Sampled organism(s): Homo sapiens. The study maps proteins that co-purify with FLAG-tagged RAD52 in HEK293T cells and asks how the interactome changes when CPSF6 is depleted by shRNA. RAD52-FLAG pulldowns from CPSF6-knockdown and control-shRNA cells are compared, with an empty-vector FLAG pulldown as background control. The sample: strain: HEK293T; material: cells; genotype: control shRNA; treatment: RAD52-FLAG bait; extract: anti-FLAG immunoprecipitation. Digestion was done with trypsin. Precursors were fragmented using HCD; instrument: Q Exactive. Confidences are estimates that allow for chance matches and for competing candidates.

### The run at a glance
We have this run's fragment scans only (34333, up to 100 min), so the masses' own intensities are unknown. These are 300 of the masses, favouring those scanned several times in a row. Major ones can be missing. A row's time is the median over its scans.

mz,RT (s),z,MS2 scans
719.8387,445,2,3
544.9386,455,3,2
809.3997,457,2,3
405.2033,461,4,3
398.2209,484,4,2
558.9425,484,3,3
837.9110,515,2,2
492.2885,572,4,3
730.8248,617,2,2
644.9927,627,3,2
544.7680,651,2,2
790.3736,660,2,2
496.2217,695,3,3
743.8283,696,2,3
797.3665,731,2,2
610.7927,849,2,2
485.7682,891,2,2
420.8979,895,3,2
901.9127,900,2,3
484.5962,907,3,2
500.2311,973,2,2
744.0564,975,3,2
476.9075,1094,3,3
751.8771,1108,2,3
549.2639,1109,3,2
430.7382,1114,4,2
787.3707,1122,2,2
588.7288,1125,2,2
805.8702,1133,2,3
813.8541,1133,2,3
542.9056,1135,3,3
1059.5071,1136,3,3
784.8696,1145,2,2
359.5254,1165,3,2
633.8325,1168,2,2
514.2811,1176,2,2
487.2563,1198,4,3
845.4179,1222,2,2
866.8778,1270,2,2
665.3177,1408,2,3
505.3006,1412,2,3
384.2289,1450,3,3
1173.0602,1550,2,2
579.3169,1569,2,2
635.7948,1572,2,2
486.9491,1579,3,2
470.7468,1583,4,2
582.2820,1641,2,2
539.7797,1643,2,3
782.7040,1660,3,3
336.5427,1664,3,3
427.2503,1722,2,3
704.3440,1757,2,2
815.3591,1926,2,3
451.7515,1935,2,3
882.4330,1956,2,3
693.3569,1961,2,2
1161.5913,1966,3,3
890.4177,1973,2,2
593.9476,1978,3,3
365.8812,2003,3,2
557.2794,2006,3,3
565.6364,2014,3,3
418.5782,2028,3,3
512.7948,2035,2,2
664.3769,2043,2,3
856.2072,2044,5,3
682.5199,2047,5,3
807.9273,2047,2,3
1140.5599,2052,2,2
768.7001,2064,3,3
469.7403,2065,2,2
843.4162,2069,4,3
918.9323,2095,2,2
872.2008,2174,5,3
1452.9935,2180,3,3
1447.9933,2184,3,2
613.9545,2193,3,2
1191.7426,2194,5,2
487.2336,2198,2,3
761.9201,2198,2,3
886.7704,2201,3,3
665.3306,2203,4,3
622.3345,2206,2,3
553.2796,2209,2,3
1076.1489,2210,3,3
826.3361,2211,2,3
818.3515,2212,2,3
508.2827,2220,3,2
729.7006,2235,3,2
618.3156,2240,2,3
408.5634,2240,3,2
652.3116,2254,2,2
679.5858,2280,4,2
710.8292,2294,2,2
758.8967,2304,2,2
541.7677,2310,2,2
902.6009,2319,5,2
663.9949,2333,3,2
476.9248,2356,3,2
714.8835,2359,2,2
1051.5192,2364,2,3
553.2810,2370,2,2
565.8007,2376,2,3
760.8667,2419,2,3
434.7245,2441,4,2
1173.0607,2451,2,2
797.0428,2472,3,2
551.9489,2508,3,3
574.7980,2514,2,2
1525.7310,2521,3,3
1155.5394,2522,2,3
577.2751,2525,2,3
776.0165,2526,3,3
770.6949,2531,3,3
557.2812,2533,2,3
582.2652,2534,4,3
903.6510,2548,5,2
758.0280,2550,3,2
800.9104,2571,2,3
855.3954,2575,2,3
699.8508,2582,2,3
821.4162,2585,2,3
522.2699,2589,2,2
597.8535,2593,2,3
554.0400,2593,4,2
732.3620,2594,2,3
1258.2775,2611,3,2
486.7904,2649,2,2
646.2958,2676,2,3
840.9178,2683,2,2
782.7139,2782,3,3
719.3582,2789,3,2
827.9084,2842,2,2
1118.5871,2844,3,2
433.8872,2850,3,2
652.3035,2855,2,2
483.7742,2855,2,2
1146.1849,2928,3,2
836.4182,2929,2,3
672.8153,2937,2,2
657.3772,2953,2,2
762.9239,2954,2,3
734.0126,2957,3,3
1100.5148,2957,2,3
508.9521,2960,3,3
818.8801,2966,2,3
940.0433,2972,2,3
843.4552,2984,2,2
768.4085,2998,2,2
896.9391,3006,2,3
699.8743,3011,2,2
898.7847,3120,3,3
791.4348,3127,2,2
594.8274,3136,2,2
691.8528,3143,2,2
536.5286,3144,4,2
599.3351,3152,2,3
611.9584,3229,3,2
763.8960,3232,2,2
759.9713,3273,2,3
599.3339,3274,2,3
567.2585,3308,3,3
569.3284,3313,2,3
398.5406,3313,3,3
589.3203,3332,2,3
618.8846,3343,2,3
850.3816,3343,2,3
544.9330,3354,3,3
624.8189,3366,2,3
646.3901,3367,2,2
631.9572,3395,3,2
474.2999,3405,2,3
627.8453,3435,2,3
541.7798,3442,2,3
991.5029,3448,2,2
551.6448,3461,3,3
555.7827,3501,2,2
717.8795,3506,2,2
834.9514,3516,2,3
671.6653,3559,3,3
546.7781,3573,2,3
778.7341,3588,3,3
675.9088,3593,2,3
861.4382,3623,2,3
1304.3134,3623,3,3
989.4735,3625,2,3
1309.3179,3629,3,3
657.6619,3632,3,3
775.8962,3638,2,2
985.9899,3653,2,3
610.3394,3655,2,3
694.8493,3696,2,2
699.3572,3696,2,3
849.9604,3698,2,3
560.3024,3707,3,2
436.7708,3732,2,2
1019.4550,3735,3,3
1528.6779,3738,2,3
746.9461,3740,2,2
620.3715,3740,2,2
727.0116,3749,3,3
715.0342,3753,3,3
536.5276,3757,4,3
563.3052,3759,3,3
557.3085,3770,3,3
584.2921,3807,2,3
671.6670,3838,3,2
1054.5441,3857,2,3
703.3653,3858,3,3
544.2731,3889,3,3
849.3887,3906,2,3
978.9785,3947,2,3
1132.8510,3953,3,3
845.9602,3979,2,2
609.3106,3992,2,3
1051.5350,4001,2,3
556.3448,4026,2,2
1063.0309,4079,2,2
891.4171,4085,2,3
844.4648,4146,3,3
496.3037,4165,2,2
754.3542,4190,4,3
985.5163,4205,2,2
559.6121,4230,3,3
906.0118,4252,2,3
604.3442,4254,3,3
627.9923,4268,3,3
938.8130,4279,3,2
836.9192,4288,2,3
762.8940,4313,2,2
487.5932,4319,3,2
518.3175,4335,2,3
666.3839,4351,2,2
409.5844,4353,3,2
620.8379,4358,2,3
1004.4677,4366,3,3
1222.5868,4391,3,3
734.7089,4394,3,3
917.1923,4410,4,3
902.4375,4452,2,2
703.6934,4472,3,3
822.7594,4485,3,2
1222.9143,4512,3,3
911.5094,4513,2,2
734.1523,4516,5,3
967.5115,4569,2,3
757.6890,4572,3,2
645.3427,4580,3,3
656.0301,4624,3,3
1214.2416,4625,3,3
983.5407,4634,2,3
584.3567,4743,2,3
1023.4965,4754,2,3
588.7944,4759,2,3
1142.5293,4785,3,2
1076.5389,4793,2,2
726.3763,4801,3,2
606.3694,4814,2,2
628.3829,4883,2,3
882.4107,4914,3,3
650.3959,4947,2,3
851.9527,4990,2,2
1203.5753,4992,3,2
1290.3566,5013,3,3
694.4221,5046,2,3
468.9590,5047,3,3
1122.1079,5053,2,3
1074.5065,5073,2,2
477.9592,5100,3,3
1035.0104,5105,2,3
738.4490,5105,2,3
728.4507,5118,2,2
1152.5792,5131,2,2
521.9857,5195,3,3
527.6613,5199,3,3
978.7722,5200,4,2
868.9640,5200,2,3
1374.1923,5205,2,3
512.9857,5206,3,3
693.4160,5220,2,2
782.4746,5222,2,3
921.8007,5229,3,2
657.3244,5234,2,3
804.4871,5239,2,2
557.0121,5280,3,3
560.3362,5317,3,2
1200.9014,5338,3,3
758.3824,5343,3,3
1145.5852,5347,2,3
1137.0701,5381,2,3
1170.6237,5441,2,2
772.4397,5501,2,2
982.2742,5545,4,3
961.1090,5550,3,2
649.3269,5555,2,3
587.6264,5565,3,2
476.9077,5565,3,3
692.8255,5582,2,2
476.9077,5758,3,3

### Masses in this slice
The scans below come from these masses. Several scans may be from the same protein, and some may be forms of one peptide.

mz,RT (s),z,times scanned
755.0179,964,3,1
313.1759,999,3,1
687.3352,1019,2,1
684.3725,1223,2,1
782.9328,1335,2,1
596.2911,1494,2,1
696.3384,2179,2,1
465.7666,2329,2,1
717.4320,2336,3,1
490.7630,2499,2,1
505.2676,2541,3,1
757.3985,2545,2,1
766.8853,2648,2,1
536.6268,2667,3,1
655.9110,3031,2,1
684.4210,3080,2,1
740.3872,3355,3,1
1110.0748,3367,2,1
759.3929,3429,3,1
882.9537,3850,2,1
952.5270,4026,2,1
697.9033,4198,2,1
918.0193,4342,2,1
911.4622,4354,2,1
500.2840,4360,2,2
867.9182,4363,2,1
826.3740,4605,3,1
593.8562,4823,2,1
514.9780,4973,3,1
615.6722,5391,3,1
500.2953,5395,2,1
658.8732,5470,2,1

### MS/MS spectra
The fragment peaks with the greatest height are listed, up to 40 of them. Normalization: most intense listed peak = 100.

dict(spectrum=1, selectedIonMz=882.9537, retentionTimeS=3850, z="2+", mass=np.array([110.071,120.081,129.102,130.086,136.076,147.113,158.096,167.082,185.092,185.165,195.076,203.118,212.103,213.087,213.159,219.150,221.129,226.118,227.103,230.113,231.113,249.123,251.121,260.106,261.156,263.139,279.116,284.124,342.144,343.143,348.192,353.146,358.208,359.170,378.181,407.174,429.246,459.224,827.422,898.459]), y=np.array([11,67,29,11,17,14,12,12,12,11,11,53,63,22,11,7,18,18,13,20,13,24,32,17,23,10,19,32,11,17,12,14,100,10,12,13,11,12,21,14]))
Interpretation: FMQTFVLAPEGSVPNK (0.90)
From: Ras GTPase-activating protein-binding protein 2 (G3BP2, Q9UN86)
Peak labels:
147.113: y_1
261.156: y_2
358.208: y_3
827.422: y_8
898.459: y_9
279.116: b_2
407.174: b_3
129.102: y_1-H2O
130.086: y_1-NH3
251.121: a_2
284.124: int(PEG)
348.192: int(TFV)
120.081: imm(F)

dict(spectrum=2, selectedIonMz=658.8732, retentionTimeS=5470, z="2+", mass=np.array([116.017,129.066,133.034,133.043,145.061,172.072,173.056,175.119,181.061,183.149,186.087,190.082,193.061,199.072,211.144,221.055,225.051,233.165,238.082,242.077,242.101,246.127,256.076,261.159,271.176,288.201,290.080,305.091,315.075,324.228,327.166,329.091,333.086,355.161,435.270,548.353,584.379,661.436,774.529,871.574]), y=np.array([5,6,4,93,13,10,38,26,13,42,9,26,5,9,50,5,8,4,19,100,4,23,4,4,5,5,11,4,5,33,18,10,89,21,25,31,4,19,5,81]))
Interpretation: (carb)-EC(cam)LPLIIFLR (0.90)
From: Small ribosomal subunit protein eS4, X isoform (RPS4X, P62701)
Peak labels:
175.119: y_1
288.201: y_2
435.270: y_3
548.353: y_4
661.436: y_5
774.529: y_6
871.574: y_7
173.056: b_1
333.086: b_2
271.176: y_2-NH3
315.075: b_2-H2O
145.061: a_1
305.091: a_2
324.228: int(LPL)
584.379: int(PLIIF)
133.043: imm(C(cam))

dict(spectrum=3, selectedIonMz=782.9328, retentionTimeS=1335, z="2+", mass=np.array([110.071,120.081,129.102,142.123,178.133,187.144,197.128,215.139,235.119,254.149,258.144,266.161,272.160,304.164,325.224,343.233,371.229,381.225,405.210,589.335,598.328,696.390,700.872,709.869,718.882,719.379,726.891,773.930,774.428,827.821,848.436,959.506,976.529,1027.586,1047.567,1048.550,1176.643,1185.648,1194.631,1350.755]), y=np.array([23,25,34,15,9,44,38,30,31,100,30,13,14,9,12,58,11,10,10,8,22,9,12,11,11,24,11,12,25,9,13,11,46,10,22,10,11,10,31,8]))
Interpretation: LTGVFAPRPSTGPHK (0.99)
From: Small ribosomal subunit protein eS4, X isoform (RPS4X, P62701) (or a close relative)
Peak labels:
381.225: y_3
976.529: y_9
1047.567: y_10
1194.631: y_11
215.139: b_2
272.160: b_3
371.229: b_4
589.335: b_6
129.102: y_1-H2O
266.161: y_2-H2O
959.506: y_9-NH3
197.128: b_2-H2O
254.149: b_3-H2O
700.872: b_14-H2O²⁺
187.144: a_2
343.233: a_4
773.930: precursor-H2O²⁺
774.428: precursor-NH3²⁺
235.119: int(PH)
258.144: int(TGV)
304.164: int(GVF)
405.210: int(TGVF)
110.071: imm(H)
120.081: imm(F)

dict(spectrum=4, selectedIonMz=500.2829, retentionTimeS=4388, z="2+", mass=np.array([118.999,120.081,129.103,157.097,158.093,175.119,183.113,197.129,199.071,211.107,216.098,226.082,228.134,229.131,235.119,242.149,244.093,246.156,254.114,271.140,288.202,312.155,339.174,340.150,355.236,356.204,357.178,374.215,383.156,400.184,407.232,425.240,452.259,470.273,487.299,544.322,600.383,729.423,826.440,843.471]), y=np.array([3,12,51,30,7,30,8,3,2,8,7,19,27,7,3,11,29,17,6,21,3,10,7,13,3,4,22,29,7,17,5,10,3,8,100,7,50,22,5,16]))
Interpretation: (carb)-LNEILQAR (0.85) or something unlisted (0.15)
From: Eukaryotic translation initiation factor 3 subunit C (EIF3C, Q99613) (or a close relative)
Peak labels:
175.119: y_1
246.156: y_2
374.215: y_3
487.299: y_4
600.383: y_5
729.423: y_6
843.471: y_7
157.097: b_1
271.140: b_2
400.184: b_3
158.093: y_1-NH3
229.131: y_2-NH3
356.204: y_3-H2O
470.273: y_4-NH3
826.440: y_7-NH3
254.114: b_2-NH3
383.156: b_3-NH3
129.103: a_1
216.098: int(NE-CO)
226.082: int(NE-H2O)
242.149: int(LQ)
244.093: int(NE)
355.236: int(ILQ)
357.178: int(NEI)

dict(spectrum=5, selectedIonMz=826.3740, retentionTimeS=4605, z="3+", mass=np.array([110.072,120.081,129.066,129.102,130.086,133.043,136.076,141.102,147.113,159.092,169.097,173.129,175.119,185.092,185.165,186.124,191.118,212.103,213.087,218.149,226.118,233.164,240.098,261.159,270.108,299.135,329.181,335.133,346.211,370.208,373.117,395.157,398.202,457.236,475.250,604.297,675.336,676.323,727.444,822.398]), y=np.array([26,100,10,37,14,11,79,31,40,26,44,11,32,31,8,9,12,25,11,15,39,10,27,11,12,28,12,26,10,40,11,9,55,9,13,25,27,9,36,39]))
Interpretation: SPNVPGDFPDC(cam)PAGMLFAEEQAK (0.90)
From: Ribonucleases P/MRP protein subunit POP1 (POP1, Q99575)
Peak labels:
147.113: y_1
218.149: y_2
346.211: y_3
475.250: y_4
604.297: y_5
675.336: y_6
822.398: y_7
185.092: b_2
299.135: b_3
398.202: b_4
129.102: y_1-H2O
130.086: y_1-NH3
329.181: y_3-NH3
457.236: y_4-H2O
370.208: a_4
129.066: int(AG)
141.102: int(PA-CO)
169.097: int(PA)
212.103: int(PN)
213.087: int(PD)
226.118: int(PAG)
233.164: int(LF-CO)
261.159: int(LF)
270.108: int(PGD)
373.117: int(PDC(cam))
120.081: imm(F)
133.043: imm(C(cam))

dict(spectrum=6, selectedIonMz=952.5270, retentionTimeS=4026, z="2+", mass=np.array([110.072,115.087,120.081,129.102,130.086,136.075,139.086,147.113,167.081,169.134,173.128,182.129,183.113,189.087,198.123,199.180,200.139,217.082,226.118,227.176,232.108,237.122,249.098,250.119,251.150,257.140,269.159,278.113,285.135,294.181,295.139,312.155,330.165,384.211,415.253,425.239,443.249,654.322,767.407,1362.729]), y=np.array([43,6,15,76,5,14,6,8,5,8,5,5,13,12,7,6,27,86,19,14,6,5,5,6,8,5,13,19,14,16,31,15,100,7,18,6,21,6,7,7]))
Interpretation: SELLVPGSQLILGPHESK (0.90)
From: Ribonucleases P/MRP protein subunit POP1 (POP1, Q99575)
Peak labels:
147.113: y_1
654.322: y_6
767.407: y_7
1362.729: y_13
217.082: b_2
330.165: b_3
443.249: b_4
129.102: y_1-H2O
130.086: y_1-NH3
312.155: b_3-H2O
425.239: b_4-H2O
189.087: a_2
415.253: a_4
199.180: int(LL-CO)
227.176: int(LL)
110.072: imm(H)

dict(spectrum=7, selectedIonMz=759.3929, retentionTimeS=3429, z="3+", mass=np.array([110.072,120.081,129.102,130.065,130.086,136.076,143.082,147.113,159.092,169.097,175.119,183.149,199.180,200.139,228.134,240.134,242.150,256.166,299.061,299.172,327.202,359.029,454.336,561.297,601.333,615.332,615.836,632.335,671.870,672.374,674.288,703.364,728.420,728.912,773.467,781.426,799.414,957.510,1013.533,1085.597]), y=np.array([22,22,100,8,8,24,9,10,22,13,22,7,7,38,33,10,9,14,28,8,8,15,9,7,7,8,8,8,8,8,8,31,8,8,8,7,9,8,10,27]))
Interpretation: (cam)-VAASC(cam)GAIQYIPTELDQVRK (0.35) or something unlisted (0.65)
From: Eukaryotic translation initiation factor 3 subunit M (EIF3M, Q7L2H7), if the peptide is right
Peak labels:
147.113: y_1
1085.597: y_9
228.134: b_2
299.172: b_3
674.288: b_7
130.086: y_1-NH3
672.374: y_11-H2O²⁺
129.102: a_1
200.139: a_2
143.082: int(AA)
242.150: int(IQ)
136.076: imm(Y)

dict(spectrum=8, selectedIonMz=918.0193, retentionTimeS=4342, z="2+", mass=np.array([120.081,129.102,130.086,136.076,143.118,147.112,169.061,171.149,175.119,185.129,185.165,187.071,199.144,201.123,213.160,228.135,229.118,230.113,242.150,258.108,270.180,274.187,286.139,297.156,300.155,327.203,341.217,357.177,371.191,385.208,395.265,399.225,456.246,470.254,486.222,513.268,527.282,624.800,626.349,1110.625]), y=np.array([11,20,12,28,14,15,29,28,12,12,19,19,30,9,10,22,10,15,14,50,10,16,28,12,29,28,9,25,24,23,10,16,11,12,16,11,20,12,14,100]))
Interpretation: unidentified

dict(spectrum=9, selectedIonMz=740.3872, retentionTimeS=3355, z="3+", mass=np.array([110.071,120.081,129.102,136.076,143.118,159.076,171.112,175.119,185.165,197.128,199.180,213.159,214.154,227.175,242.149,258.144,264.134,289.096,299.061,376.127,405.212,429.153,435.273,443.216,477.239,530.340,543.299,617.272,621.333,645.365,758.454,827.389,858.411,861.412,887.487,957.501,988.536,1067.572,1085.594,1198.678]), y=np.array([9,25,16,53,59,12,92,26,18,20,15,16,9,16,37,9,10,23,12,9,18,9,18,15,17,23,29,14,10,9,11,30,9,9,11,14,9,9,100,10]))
Interpretation: VAASC(cam)GAIQYIPTELDQVRK (0.99)
From: Eukaryotic translation initiation factor 3 subunit M (EIF3M, Q7L2H7)
Peak labels:
530.340: y_4
645.365: y_5
758.454: y_6
887.487: y_7
988.536: y_8
1085.594: y_9
543.299: y_9²⁺
1198.678: y_10
171.112: b_2
242.149: b_3
617.272: b_7
858.411: b_9
129.102: y_1-H2O
1067.572: y_9-H2O
143.118: a_2
214.154: a_3
159.076: int(AS)
289.096: int(C(cam)GA)
376.127: int(ASC(cam)G)
405.212: int(IQY)
136.076: imm(Y)

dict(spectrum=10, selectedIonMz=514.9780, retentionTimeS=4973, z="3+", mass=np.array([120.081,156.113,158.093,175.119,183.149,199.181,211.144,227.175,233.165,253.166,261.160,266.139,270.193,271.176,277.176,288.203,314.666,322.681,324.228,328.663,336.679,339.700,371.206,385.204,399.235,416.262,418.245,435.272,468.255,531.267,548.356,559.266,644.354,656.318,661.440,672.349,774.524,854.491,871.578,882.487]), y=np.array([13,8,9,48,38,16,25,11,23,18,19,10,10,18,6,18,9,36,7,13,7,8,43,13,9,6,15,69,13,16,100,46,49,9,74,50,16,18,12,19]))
Compared with scan 2, this peptide measures about 226.18 Da heavier. The peaks in common include scan 2's y_1, y_2, y_3, y_4, y_5, y_6 and y_7. Shifted by that mass: scan 2's b_1 to 399.235 (b_3 here), b_2 to 559.266 (b_4 here).
Interpretation: LREC(cam)LPLIIFLR (0.99)
From: Small ribosomal subunit protein eS4, X isoform (RPS4X, P62701)
Peak labels:
175.119: y_1
288.203: y_2
435.272: y_3
548.356: y_4
661.440: y_5
774.524: y_6
871.578: y_7
270.193: b_2
399.235: b_3
559.266: b_4
672.349: b_5
336.679: b_5²⁺
385.204: b_6²⁺
882.487: b_7
158.093: y_1-NH3
271.176: y_2-NH3
418.245: y_3-NH3
253.166: b_2-NH3
531.267: a_4
644.354: a_5
854.491: a_7
183.149: int(LP-CO)
199.181: int(LI-CO)
211.144: int(LP)
227.175: int(LI)
233.165: int(IF-CO)
261.160: int(IF)
324.228: int(LPL)
120.081: imm(F)

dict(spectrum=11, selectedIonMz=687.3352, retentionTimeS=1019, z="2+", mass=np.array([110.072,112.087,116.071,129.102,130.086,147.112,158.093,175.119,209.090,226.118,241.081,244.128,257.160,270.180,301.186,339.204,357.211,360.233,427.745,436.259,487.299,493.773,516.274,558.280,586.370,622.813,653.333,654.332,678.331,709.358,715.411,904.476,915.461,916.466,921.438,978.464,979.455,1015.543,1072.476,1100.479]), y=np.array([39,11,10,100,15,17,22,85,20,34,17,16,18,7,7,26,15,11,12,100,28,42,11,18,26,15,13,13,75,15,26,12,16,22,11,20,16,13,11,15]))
Interpretation: EEEDREVAAAVR (0.99)
From: E3 ubiquitin-protein ligase ZNF598 (ZNF598, Q86UK7)
Peak labels:
175.119: y_1
487.299: y_5
586.370: y_6
715.411: y_7
436.259: y_8²⁺
493.773: y_9²⁺
622.813: y_11²⁺
1100.479: b_10
158.093: y_1-NH3
257.160: y_2-NH3
427.745: y_8-NH3²⁺
241.081: b_2-H2O
678.331: precursor-H2O²⁺
112.087: imm(R-NH3)

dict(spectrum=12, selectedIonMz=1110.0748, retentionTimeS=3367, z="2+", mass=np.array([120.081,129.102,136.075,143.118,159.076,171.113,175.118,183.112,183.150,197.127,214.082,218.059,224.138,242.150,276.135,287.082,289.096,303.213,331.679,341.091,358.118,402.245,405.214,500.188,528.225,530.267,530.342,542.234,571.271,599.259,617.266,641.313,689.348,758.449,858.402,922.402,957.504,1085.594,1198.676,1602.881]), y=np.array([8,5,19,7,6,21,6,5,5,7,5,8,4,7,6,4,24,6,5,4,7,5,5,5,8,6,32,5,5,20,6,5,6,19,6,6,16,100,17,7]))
The same neutral mass as scan 9, at another charge and at about the same time. Shared peaks include that scan's b_2, b_3, b_7, y_4, y_6, y_9 and y_10.
Interpretation: VAASC(cam)GAIQYIPTELDQVRK (0.90)
From: Eukaryotic translation initiation factor 3 subunit M (EIF3M, Q7L2H7)
Peak labels:
303.213: y_2
530.342: y_4
758.449: y_6
1085.594: y_9
1198.676: y_10
1602.881: y_13
171.113: b_2
242.150: b_3
617.266: b_7
129.102: y_1-H2O
224.138: b_3-H2O
528.225: b_6-H2O
599.259: b_7-H2O
143.118: a_2
159.076: int(AS)
218.059: int(C(cam)G)
289.096: int(C(cam)GA)
405.214: int(IQY)
136.075: imm(Y)

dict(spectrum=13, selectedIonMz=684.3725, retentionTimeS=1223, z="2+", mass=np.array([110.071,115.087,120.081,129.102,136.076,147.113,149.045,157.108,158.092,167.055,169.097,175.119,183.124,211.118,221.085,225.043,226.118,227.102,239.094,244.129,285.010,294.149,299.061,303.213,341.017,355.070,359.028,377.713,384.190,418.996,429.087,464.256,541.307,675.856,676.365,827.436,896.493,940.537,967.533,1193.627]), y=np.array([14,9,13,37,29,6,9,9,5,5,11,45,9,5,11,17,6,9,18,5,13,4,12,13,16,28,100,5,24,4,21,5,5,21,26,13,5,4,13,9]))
Interpretation: RAALEAAAAAAPER (0.90)
From: E3 ubiquitin-protein ligase ZNF598 (ZNF598, Q86UK7)
Peak labels:
175.119: y_1
827.436: y_9
541.307: b_5
377.713: b_8²⁺
896.493: b_10
967.533: b_11
1193.627: b_13
157.108: y_1-H2O
158.092: y_1-NH3
384.190: y_3-NH3
211.118: b_2-NH3
675.856: precursor-NH3²⁺

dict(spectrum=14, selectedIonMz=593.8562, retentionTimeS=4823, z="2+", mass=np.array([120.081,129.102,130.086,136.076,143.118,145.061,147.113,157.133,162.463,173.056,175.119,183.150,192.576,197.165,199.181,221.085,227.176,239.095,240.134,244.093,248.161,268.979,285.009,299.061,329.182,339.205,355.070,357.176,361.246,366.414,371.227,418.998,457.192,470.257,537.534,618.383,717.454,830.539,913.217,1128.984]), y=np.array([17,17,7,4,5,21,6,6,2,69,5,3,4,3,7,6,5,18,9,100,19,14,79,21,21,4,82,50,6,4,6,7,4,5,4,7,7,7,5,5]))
Interpretation: (carb)-EAIIVGSIITK (0.90)
From: Bystin (BYSL, Q13895)
Peak labels:
147.113: y_1
248.161: y_2
361.246: y_3
618.383: y_6
717.454: y_7
830.539: y_8
173.056: b_1
244.093: b_2
357.176: b_3
470.257: b_4
129.102: y_1-H2O
130.086: y_1-NH3
145.061: a_1
329.182: a_3
199.181: int(II-CO)
227.176: int(II)
371.227: int(GSII)

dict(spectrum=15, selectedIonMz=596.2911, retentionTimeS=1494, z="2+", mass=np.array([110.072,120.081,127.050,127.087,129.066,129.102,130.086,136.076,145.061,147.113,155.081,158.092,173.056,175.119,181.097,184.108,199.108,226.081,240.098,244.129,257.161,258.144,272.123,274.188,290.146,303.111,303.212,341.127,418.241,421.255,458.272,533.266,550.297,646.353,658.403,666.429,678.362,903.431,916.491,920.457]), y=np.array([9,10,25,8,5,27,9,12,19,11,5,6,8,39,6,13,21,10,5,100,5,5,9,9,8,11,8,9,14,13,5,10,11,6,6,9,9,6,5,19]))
Interpretation: (cam)-DVNQQEFVR (0.85) or something unlisted (0.15)
From: Small ribosomal subunit protein eS19 (RPS19, P39019)
Peak labels:
175.119: y_1
274.188: y_2
421.255: y_3
550.297: y_4
678.362: y_5
920.457: y_7
173.056: b_1
272.123: b_2
158.092: y_1-NH3
257.161: y_2-NH3
533.266: y_4-NH3
903.431: y_7-NH3
145.061: a_1
244.129: a_2
120.081: imm(F)

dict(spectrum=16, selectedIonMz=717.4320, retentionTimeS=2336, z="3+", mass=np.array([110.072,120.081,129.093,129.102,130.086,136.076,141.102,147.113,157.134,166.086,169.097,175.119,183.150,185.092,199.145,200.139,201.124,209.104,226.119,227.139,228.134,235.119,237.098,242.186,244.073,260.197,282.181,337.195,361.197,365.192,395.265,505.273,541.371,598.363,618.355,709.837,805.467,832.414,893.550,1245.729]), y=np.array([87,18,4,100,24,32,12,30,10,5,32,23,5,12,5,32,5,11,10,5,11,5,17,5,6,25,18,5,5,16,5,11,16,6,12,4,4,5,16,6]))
Interpretation: (cam)-VAHPIRPKPPSATSIPAILK (0.35) or something unlisted (0.65)
From: Pre-mRNA-processing factor 19 (PRPF19, Q9UMS4), if the peptide is right
Peak labels:
147.113: y_1
260.197: y_2
541.371: y_5
893.550: y_17²⁺
228.134: b_2
365.192: b_3
805.467: b_15²⁺
130.086: y_1-NH3
242.186: y_2-H2O
129.102: a_1
200.139: a_2
337.195: a_3
141.102: int(PA-CO)
169.097: int(PA)
185.092: int(PS)
201.124: int(SI)
209.104: int(AH)
235.119: int(HP)
282.181: int(IPA)
395.265: int(IPAI)
110.072: imm(H)

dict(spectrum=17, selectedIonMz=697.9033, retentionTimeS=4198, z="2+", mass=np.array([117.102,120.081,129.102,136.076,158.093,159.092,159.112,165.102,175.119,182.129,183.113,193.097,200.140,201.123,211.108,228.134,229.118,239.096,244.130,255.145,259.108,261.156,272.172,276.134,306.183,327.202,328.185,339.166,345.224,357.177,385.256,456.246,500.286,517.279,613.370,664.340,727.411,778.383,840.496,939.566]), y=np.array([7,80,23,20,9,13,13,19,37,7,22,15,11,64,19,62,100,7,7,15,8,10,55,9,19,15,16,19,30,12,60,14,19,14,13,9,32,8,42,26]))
Interpretation: VEVQVLNIDIPR (0.99)
From: S1 RNA-binding domain-containing protein 1 (SRBD1, Q8N5C6)
Peak labels:
175.119: y_1
272.172: y_2
385.256: y_3
500.286: y_4
613.370: y_5
727.411: y_6
840.496: y_7
939.566: y_8
229.118: b_2
328.185: b_3
456.246: b_4
158.093: y_1-NH3
255.145: y_2-NH3
211.108: b_2-H2O
201.123: a_2
200.140: int(VQ-CO)
228.134: int(VQ)
327.202: int(VQV)
339.166: int(EVQ-H2O)
357.177: int(EVQ)

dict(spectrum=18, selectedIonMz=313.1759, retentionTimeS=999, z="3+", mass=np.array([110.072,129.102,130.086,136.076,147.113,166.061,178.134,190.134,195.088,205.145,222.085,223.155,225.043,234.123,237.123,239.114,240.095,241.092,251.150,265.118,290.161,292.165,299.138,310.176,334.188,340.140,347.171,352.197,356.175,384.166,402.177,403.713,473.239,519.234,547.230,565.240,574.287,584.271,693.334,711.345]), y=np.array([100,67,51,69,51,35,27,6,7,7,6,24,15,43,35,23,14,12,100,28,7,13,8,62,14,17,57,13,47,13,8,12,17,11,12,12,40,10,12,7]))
Interpretation: ILHTYYK (0.99)
From: Eukaryotic translation initiation factor 3 subunit C (EIF3C, Q99613) (or a close relative)
Peak labels:
147.113: y_1
310.176: y_2
473.239: y_3
237.123: y_3²⁺
574.287: y_4
711.345: y_5
356.175: y_5²⁺
129.102: y_1-H2O
130.086: y_1-NH3
292.165: y_2-H2O
693.334: y_5-H2O
347.171: y_5-H2O²⁺
403.713: y_6-H2O²⁺
223.155: int(LH-CO)
239.114: int(HT)
251.150: int(LH)
265.118: int(TY)
334.188: int(LHT-H2O)
352.197: int(LHT)
384.166: int(HTY-H2O)
402.177: int(HTY)
565.240: int(HTYY)
110.072: imm(H)
136.076: imm(Y)

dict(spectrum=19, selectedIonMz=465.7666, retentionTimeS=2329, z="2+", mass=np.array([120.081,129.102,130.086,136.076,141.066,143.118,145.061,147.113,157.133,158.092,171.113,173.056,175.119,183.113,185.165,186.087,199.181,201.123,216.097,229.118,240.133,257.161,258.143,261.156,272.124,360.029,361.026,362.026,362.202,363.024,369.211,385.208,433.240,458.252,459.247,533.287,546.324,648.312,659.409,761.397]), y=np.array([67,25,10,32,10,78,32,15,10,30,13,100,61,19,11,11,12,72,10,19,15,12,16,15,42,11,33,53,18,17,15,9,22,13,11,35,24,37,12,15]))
Interpretation: (carb)-EVLLASQK (0.90)
From: Small ribosomal subunit protein bS16m (MRPS16, Q9Y3D3)
Peak labels:
147.113: y_1
362.202: y_3
433.240: y_4
546.324: y_5
659.409: y_6
173.056: b_1
272.124: b_2
385.208: b_3
129.102: y_1-H2O
130.086: y_1-NH3
257.161: y_2-H2O
258.143: y_2-NH3
145.061: a_1

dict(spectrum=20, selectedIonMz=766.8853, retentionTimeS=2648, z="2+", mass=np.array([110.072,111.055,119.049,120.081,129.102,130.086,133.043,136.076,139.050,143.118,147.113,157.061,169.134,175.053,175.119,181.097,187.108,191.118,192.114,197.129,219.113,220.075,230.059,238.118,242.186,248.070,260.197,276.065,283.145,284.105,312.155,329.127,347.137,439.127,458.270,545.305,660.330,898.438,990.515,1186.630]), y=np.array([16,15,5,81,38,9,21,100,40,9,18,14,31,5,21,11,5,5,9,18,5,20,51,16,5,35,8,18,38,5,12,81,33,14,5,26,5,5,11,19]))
Interpretation: C(cam)SVPVDQASESLLK (0.90)
From: Guanine nucleotide-binding protein-like 3-like protein (GNL3L, Q9NVN8)
Peak labels:
147.113: y_1
260.197: y_2
990.515: y_9
1186.630: y_11
248.070: b_2
347.137: b_3
129.102: y_1-H2O
130.086: y_1-NH3
242.186: y_2-H2O
230.059: b_2-H2O
329.127: b_3-H2O
133.043: a_1
220.075: a_2
312.155: int(PVD)

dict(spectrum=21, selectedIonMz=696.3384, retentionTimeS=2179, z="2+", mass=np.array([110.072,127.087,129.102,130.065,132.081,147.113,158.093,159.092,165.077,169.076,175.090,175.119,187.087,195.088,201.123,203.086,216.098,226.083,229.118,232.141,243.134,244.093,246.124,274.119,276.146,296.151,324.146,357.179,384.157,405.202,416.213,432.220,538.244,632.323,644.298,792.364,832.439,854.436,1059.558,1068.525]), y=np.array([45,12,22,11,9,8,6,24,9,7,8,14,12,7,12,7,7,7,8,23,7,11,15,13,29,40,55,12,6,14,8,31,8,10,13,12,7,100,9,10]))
Interpretation: HWVDPLPDAEGR (0.99)
From: ATP-dependent RNA helicase DHX8 (DHX8, Q14562)
Peak labels:
175.119: y_1
232.141: y_2
432.220: y_4
644.298: y_6
854.436: y_8
1068.525: y_10
324.146: b_2
538.244: b_4
158.093: y_1-NH3
405.202: b_3-H2O
296.151: a_2
110.072: imm(H)
159.092: imm(W)

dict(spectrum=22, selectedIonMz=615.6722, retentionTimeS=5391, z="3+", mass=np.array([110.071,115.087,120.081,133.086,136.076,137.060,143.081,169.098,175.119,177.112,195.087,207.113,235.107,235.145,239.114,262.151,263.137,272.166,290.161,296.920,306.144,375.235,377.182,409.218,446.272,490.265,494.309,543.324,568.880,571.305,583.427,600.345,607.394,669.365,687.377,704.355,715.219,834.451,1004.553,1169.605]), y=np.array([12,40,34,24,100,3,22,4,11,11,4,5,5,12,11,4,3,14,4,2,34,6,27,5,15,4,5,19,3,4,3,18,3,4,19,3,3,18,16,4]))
Interpretation: (carb)-VYAILTHGIFSGPAISR (0.90)
From: Ribose-phosphate pyrophosphokinase 1 (PRPS1, P60891) (or a close relative)
Peak labels:
175.119: y_1
262.151: y_2
375.235: y_3
446.272: y_4
543.324: y_5
272.166: y_5²⁺
600.345: y_6
687.377: y_7
834.451: y_8
1004.553: y_10
571.305: y_11²⁺
143.081: b_1
306.144: b_2
377.182: b_3
490.265: b_4
669.365: y_7-H2O
409.218: y_8-NH3²⁺
115.087: a_1
169.098: int(PA)
195.087: int(HG)
207.113: int(YA-CO)
235.107: int(YA)
239.114: int(TH)
110.071: imm(H)
120.081: imm(F)
136.076: imm(Y)

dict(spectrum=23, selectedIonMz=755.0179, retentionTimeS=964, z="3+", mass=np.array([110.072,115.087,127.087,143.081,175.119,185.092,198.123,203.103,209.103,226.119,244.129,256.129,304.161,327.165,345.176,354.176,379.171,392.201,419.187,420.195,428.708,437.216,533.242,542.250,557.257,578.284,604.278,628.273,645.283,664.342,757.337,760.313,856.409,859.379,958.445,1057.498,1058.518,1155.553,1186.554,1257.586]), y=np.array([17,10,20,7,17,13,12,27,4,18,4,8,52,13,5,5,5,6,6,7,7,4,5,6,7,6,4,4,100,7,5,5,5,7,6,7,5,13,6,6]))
Interpretation: AATM(cam)TAAGHHAEVVVDPEDER (0.45) or AATMTAAGH(cam)HAEVVVDPEDER (0.10) or AATMTAAGHH(cam)AEVVVDPEDER (0.10) or something unlisted (0.35)
The fragments leave the site open.
From: Bystin (BYSL, Q13895), if the peptide is right
Peak labels for the leading candidate:
175.119: y_1
304.161: y_2
419.187: y_3
645.283: y_5
760.313: y_6
859.379: y_7
958.445: y_8
1186.554: y_10
1257.586: y_11
143.081: b_2
244.129: b_3
533.242: b_5
604.278: b_6
226.119: b_3-H2O
115.087: a_2
209.103: int(HA)
437.216: int(HAEV)
110.072: imm(H)

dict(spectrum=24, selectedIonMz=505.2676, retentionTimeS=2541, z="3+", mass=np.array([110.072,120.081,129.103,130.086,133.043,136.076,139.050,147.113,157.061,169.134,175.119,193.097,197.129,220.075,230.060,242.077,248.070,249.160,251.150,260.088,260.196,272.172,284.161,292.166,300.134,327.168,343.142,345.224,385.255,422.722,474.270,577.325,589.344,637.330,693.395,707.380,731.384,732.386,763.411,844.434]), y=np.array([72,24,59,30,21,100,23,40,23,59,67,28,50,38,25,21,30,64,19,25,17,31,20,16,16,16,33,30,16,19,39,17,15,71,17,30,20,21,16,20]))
Interpretation: C(cam)SIPVLHSSAAMLK (0.90)
From: Bystin (BYSL, Q13895)
Peak labels:
147.113: y_1
260.196: y_2
707.380: y_7
844.434: y_8
422.722: y_8²⁺
577.325: y_11²⁺
248.070: b_2
129.103: y_1-H2O
130.086: y_1-NH3
230.060: b_2-H2O
343.142: b_3-H2O
133.043: a_1
220.075: a_2
110.072: imm(H)

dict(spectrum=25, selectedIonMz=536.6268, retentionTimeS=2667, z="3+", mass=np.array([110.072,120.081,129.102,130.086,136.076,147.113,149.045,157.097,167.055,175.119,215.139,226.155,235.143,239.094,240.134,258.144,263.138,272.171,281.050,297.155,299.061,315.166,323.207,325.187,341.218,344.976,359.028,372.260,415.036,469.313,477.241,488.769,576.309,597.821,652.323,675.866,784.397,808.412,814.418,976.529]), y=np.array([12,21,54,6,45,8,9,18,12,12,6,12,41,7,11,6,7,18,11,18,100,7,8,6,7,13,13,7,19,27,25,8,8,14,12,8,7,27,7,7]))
Interpretation: (carb)-LTGVFAPRPSTGPHK (0.35) or something unlisted (0.65)
From: Small ribosomal subunit protein eS4, X isoform (RPS4X, P62701) (or a close relative), if the peptide is right
Peak labels:
147.113: y_1
976.529: y_9
488.769: y_9²⁺
597.821: y_11²⁺
675.866: y_13²⁺
157.097: b_1
258.144: b_2
315.166: b_3
130.086: y_1-NH3
240.134: b_2-H2O
297.155: b_3-H2O
129.102: a_1
110.072: imm(H)
120.081: imm(F)

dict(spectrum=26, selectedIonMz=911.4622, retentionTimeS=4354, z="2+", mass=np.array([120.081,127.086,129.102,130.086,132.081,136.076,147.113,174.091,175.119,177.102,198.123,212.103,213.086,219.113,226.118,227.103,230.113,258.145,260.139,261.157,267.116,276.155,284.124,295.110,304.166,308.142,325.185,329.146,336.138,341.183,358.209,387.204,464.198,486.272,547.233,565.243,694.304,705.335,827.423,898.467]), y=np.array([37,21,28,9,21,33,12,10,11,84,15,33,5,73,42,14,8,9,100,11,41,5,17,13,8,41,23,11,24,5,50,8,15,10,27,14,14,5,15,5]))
Compared with scan 1, the neutral mass is about 57.02 Da heavier. The peaks in common include scan 1's y_1, y_2, y_3, y_8 and y_9. Moved by the same mass: that scan's b_2 to 336.138, b_3 to 464.198.
Interpretation: (cam)-FMQTFVLAPEGSVPNK (0.75) or something unlisted (0.25)
From: Ras GTPase-activating protein-binding protein 2 (G3BP2, Q9UN86), if the peptide is right
Peak labels:
147.113: y_1
261.157: y_2
358.209: y_3
827.423: y_8
898.467: y_9
336.138: b_2
464.198: b_3
565.243: b_4
129.102: y_1-H2O
130.086: y_1-NH3
341.183: y_3-NH3
547.233: b_4-H2O
694.304: b_5-H2O
177.102: a_1
308.142: a_2
284.124: int(PEG)
120.081: imm(F)

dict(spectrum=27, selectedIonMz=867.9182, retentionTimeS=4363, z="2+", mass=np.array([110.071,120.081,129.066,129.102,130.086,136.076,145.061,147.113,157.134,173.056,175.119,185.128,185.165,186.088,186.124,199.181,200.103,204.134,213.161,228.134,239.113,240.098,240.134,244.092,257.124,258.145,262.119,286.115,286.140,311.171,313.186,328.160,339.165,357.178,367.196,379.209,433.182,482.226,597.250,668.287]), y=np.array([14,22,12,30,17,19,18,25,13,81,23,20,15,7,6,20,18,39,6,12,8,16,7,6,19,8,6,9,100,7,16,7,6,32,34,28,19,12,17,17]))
Interpretation: (carb)-ELAQQVQQVADDYGK (0.90)
From: Probable ATP-dependent RNA helicase DDX17 (DDX17, Q92841)
Peak labels:
147.113: y_1
204.134: y_2
367.196: y_3
482.226: y_4
597.250: y_5
668.287: y_6
173.056: b_1
286.140: b_2
357.178: b_3
129.102: y_1-H2O
130.086: y_1-NH3
186.124: y_2-H2O
339.165: b_3-H2O
145.061: a_1
258.145: a_2
157.134: int(LA-CO)
185.128: int(LA)
200.103: int(AQ)
228.134: int(QV)
257.124: int(QQ)
313.186: int(LAQ)
328.160: int(AQQ)
136.076: imm(Y)

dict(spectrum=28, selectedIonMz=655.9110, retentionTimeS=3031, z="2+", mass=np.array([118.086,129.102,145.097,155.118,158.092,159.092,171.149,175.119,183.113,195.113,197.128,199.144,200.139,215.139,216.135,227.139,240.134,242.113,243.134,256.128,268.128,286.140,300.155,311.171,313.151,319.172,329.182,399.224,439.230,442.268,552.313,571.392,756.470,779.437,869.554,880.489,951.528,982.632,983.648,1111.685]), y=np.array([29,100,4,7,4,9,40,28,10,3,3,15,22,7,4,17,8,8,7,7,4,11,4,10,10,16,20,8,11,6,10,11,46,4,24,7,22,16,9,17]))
Interpretation: AKELLGQGLLLR (0.99)
From: Eukaryotic translation initiation factor 3 subunit C (EIF3C, Q99613) (or a close relative)
Peak labels:
175.119: y_1
571.392: y_5
756.470: y_7
869.554: y_8
982.632: y_9
1111.685: y_10
200.139: b_2
329.182: b_3
442.268: b_4
399.224: b_8²⁺
158.092: y_1-NH3
183.113: b_2-NH3
311.171: b_3-H2O
779.437: b_8-H2O

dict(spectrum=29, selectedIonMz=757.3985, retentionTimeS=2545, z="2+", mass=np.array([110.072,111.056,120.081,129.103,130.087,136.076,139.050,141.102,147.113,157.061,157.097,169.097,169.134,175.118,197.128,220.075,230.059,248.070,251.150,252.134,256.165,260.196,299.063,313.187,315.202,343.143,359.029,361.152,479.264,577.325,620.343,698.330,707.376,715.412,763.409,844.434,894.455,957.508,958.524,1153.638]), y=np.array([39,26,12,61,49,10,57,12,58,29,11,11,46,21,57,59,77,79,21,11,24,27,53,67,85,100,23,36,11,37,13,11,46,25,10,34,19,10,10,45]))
The same neutral mass as scan 24, in a different charge state and at about the same time. The peaks in common include that scan's b_2, y_1, y_2, y_7, y_8 and y_11²⁺.
Interpretation: C(cam)SIPVLHSSAAMLK (0.99)
From: Bystin (BYSL, Q13895)
Peak labels:
147.113: y_1
260.196: y_2
620.343: y_6
707.376: y_7
844.434: y_8
957.508: y_9
479.264: y_9²⁺
1153.638: y_11
577.325: y_11²⁺
248.070: b_2
361.152: b_3
894.455: b_8
129.103: y_1-H2O
130.087: y_1-NH3
230.059: b_2-H2O
343.143: b_3-H2O
220.075: a_2
169.134: int(PV-CO)
197.128: int(PV)
251.150: int(LH)
110.072: imm(H)

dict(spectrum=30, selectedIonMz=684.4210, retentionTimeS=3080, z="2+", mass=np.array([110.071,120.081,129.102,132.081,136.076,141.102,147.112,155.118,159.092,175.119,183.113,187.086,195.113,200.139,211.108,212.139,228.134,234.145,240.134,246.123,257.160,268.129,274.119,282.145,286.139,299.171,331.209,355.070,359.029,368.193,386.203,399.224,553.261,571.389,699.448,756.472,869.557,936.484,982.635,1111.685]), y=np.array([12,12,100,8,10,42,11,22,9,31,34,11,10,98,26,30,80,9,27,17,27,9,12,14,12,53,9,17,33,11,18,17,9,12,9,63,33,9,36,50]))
Relative to scan 28, the neutral mass is about 57.02 Da heavier. The peaks in common include that scan's y_1, y_5, y_7, y_8, y_9 and y_10. Moved by the same mass: scan 28's b_2 to 257.160, b_3 to 386.203.
Interpretation: (cam)-AKELLGQGLLLR (0.50) or AK(cam)ELLGQGLLLR (0.15) or something unlisted (0.35)
The fragments leave the site open.
From: Eukaryotic translation initiation factor 3 subunit C (EIF3C, Q99613) (or a close relative), if the peptide is right
Peak labels for the leading candidate:
175.119: y_1
571.389: y_5
699.448: y_6
756.472: y_7
869.557: y_8
982.635: y_9
1111.685: y_10
257.160: b_2
386.203: b_3
399.224: b_7²⁺
240.134: b_2-NH3
368.193: b_3-H2O
299.171: int(LGQ)

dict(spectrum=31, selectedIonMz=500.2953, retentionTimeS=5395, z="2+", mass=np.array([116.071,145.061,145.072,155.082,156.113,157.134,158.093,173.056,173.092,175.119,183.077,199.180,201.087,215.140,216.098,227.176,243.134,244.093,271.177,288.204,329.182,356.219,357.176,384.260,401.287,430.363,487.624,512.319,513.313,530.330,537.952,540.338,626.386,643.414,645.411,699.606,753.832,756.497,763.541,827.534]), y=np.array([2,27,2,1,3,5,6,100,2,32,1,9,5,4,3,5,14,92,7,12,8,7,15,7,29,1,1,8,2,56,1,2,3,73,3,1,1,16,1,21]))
Interpretation: (carb)-EALLELLR (0.90)
From: Bystin (BYSL, Q13895)
Peak labels:
175.119: y_1
288.204: y_2
401.287: y_3
530.330: y_4
643.414: y_5
756.497: y_6
827.534: y_7
173.056: b_1
244.093: b_2
357.176: b_3
158.093: y_1-NH3
271.177: y_2-NH3
384.260: y_3-NH3
512.319: y_4-H2O
626.386: y_5-NH3
145.061: a_1
216.098: a_2
329.182: a_3
199.180: int(LL-CO)
215.140: int(LE-CO)
227.176: int(LL)
243.134: int(LE)
356.219: int(LLE)

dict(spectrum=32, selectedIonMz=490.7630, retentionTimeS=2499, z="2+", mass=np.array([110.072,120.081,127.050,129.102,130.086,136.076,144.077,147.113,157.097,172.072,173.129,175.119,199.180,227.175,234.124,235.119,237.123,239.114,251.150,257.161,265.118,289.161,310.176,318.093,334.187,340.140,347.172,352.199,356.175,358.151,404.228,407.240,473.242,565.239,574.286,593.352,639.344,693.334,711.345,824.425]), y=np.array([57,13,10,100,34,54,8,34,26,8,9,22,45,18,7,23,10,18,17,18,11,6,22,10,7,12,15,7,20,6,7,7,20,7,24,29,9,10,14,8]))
Compared with scan 18, this peptide measures about 43.01 Da heavier. Shared peaks include scan 18's y_1, y_2, y_3, y_4, y_5 and y_5²⁺.
Interpretation: (carb)-ILHTYYK (0.90)
From: Eukaryotic translation initiation factor 3 subunit C (EIF3C, Q99613) (or a close relative)
Peak labels:
147.113: y_1
310.176: y_2
473.242: y_3
574.286: y_4
711.345: y_5
356.175: y_5²⁺
824.425: y_6
157.097: b_1
407.240: b_3
130.086: y_1-NH3
693.334: y_5-H2O
347.172: y_5-H2O²⁺
129.102: a_1
237.123: int(TY-CO)
239.114: int(HT)
251.150: int(LH)
265.118: int(TY)
334.187: int(LHT-H2O)
352.199: int(LHT)
565.239: int(HTYY)
110.072: imm(H)
136.076: imm(Y)

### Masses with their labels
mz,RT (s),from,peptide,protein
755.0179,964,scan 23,AATM(cam)TAAGHHAEVVVDPEDER (only a guess),"BYSL, if the peptide is right"
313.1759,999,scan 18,ILHTYYK,EIF3C (or a close relative)
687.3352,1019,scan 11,EEEDREVAAAVR,ZNF598
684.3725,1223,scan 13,RAALEAAAAAAPER,ZNF598
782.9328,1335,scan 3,LTGVFAPRPSTGPHK,RPS4X (or a close relative)
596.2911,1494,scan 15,(cam)-DVNQQEFVR,RPS19
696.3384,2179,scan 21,HWVDPLPDAEGR,DHX8
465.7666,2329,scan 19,(carb)-EVLLASQK,MRPS16
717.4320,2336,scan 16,(cam)-VAHPIRPKPPSATSIPAILK (only a guess),"PRPF19, if the peptide is right"
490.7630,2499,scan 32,(carb)-ILHTYYK,EIF3C (or a close relative)
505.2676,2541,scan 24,C(cam)SIPVLHSSAAMLK,BYSL
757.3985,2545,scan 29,C(cam)SIPVLHSSAAMLK,BYSL
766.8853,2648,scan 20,C(cam)SVPVDQASESLLK,GNL3L
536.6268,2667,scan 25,(carb)-LTGVFAPRPSTGPHK (only a guess),"RPS4X (or a close relative), if the peptide is right"
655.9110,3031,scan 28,AKELLGQGLLLR,EIF3C (or a close relative)
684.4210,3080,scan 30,(cam)-AKELLGQGLLLR (uncertain),"EIF3C (or a close relative), if the peptide is right"
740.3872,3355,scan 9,VAASC(cam)GAIQYIPTELDQVRK,EIF3M
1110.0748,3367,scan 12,VAASC(cam)GAIQYIPTELDQVRK,EIF3M
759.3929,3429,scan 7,(cam)-VAASC(cam)GAIQYIPTELDQVRK (only a guess),"EIF3M, if the peptide is right"
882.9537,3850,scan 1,FMQTFVLAPEGSVPNK,G3BP2
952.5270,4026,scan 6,SELLVPGSQLILGPHESK,POP1
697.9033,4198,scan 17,VEVQVLNIDIPR,SRBD1
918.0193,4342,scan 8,unknown,-
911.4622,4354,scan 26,(cam)-FMQTFVLAPEGSVPNK (uncertain),"G3BP2, if the peptide is right"
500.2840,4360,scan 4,(carb)-LNEILQAR,EIF3C (or a close relative)
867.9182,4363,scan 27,(carb)-ELAQQVQQVADDYGK,DDX17
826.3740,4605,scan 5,SPNVPGDFPDC(cam)PAGMLFAEEQAK,POP1
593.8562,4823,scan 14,(carb)-EAIIVGSIITK,BYSL
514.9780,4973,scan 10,LREC(cam)LPLIIFLR,RPS4X
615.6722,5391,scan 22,(carb)-VYAILTHGIFSGPAISR,PRPS1 (or a close relative)
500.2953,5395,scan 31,(carb)-EALLELLR,BYSL
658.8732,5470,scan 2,(carb)-EC(cam)LPLIIFLR,RPS4X

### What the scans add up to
- Scans 2, 3 and 10: 3 peptides of Small ribosomal subunit protein eS4, X isoform (RPS4X, P62701). These scans cover residues 23-49 of its 263 residues. 1 of the peptides could also come from a close relative. Scan 25 may belong here too.
- Scans 4, 18, 28 and 32: 3 peptides of Eukaryotic translation initiation factor 3 subunit C (EIF3C, Q99613). These scans cover residues 333-340, 507-513 and 642-653 of its 913 residues. Each could also come from a close relative. Scan 30 may belong here too.
- Scans 5 and 6: 2 peptides of Ribonucleases P/MRP protein subunit POP1 (POP1, Q99575). These scans cover residues 577-594 and 656-678 of its 1024 residues.
- Scans 11 and 13: 2 peptides of E3 ubiquitin-protein ligase ZNF598 (ZNF598, Q86UK7). These scans cover residues 11-24 and 339-350 of its 904 residues.
- Scans 14, 24, 29 and 31: 3 peptides of Bystin (BYSL, Q13895). These scans cover residues 304-328 and 399-406 of its 437 residues. Scan 23 may belong here too.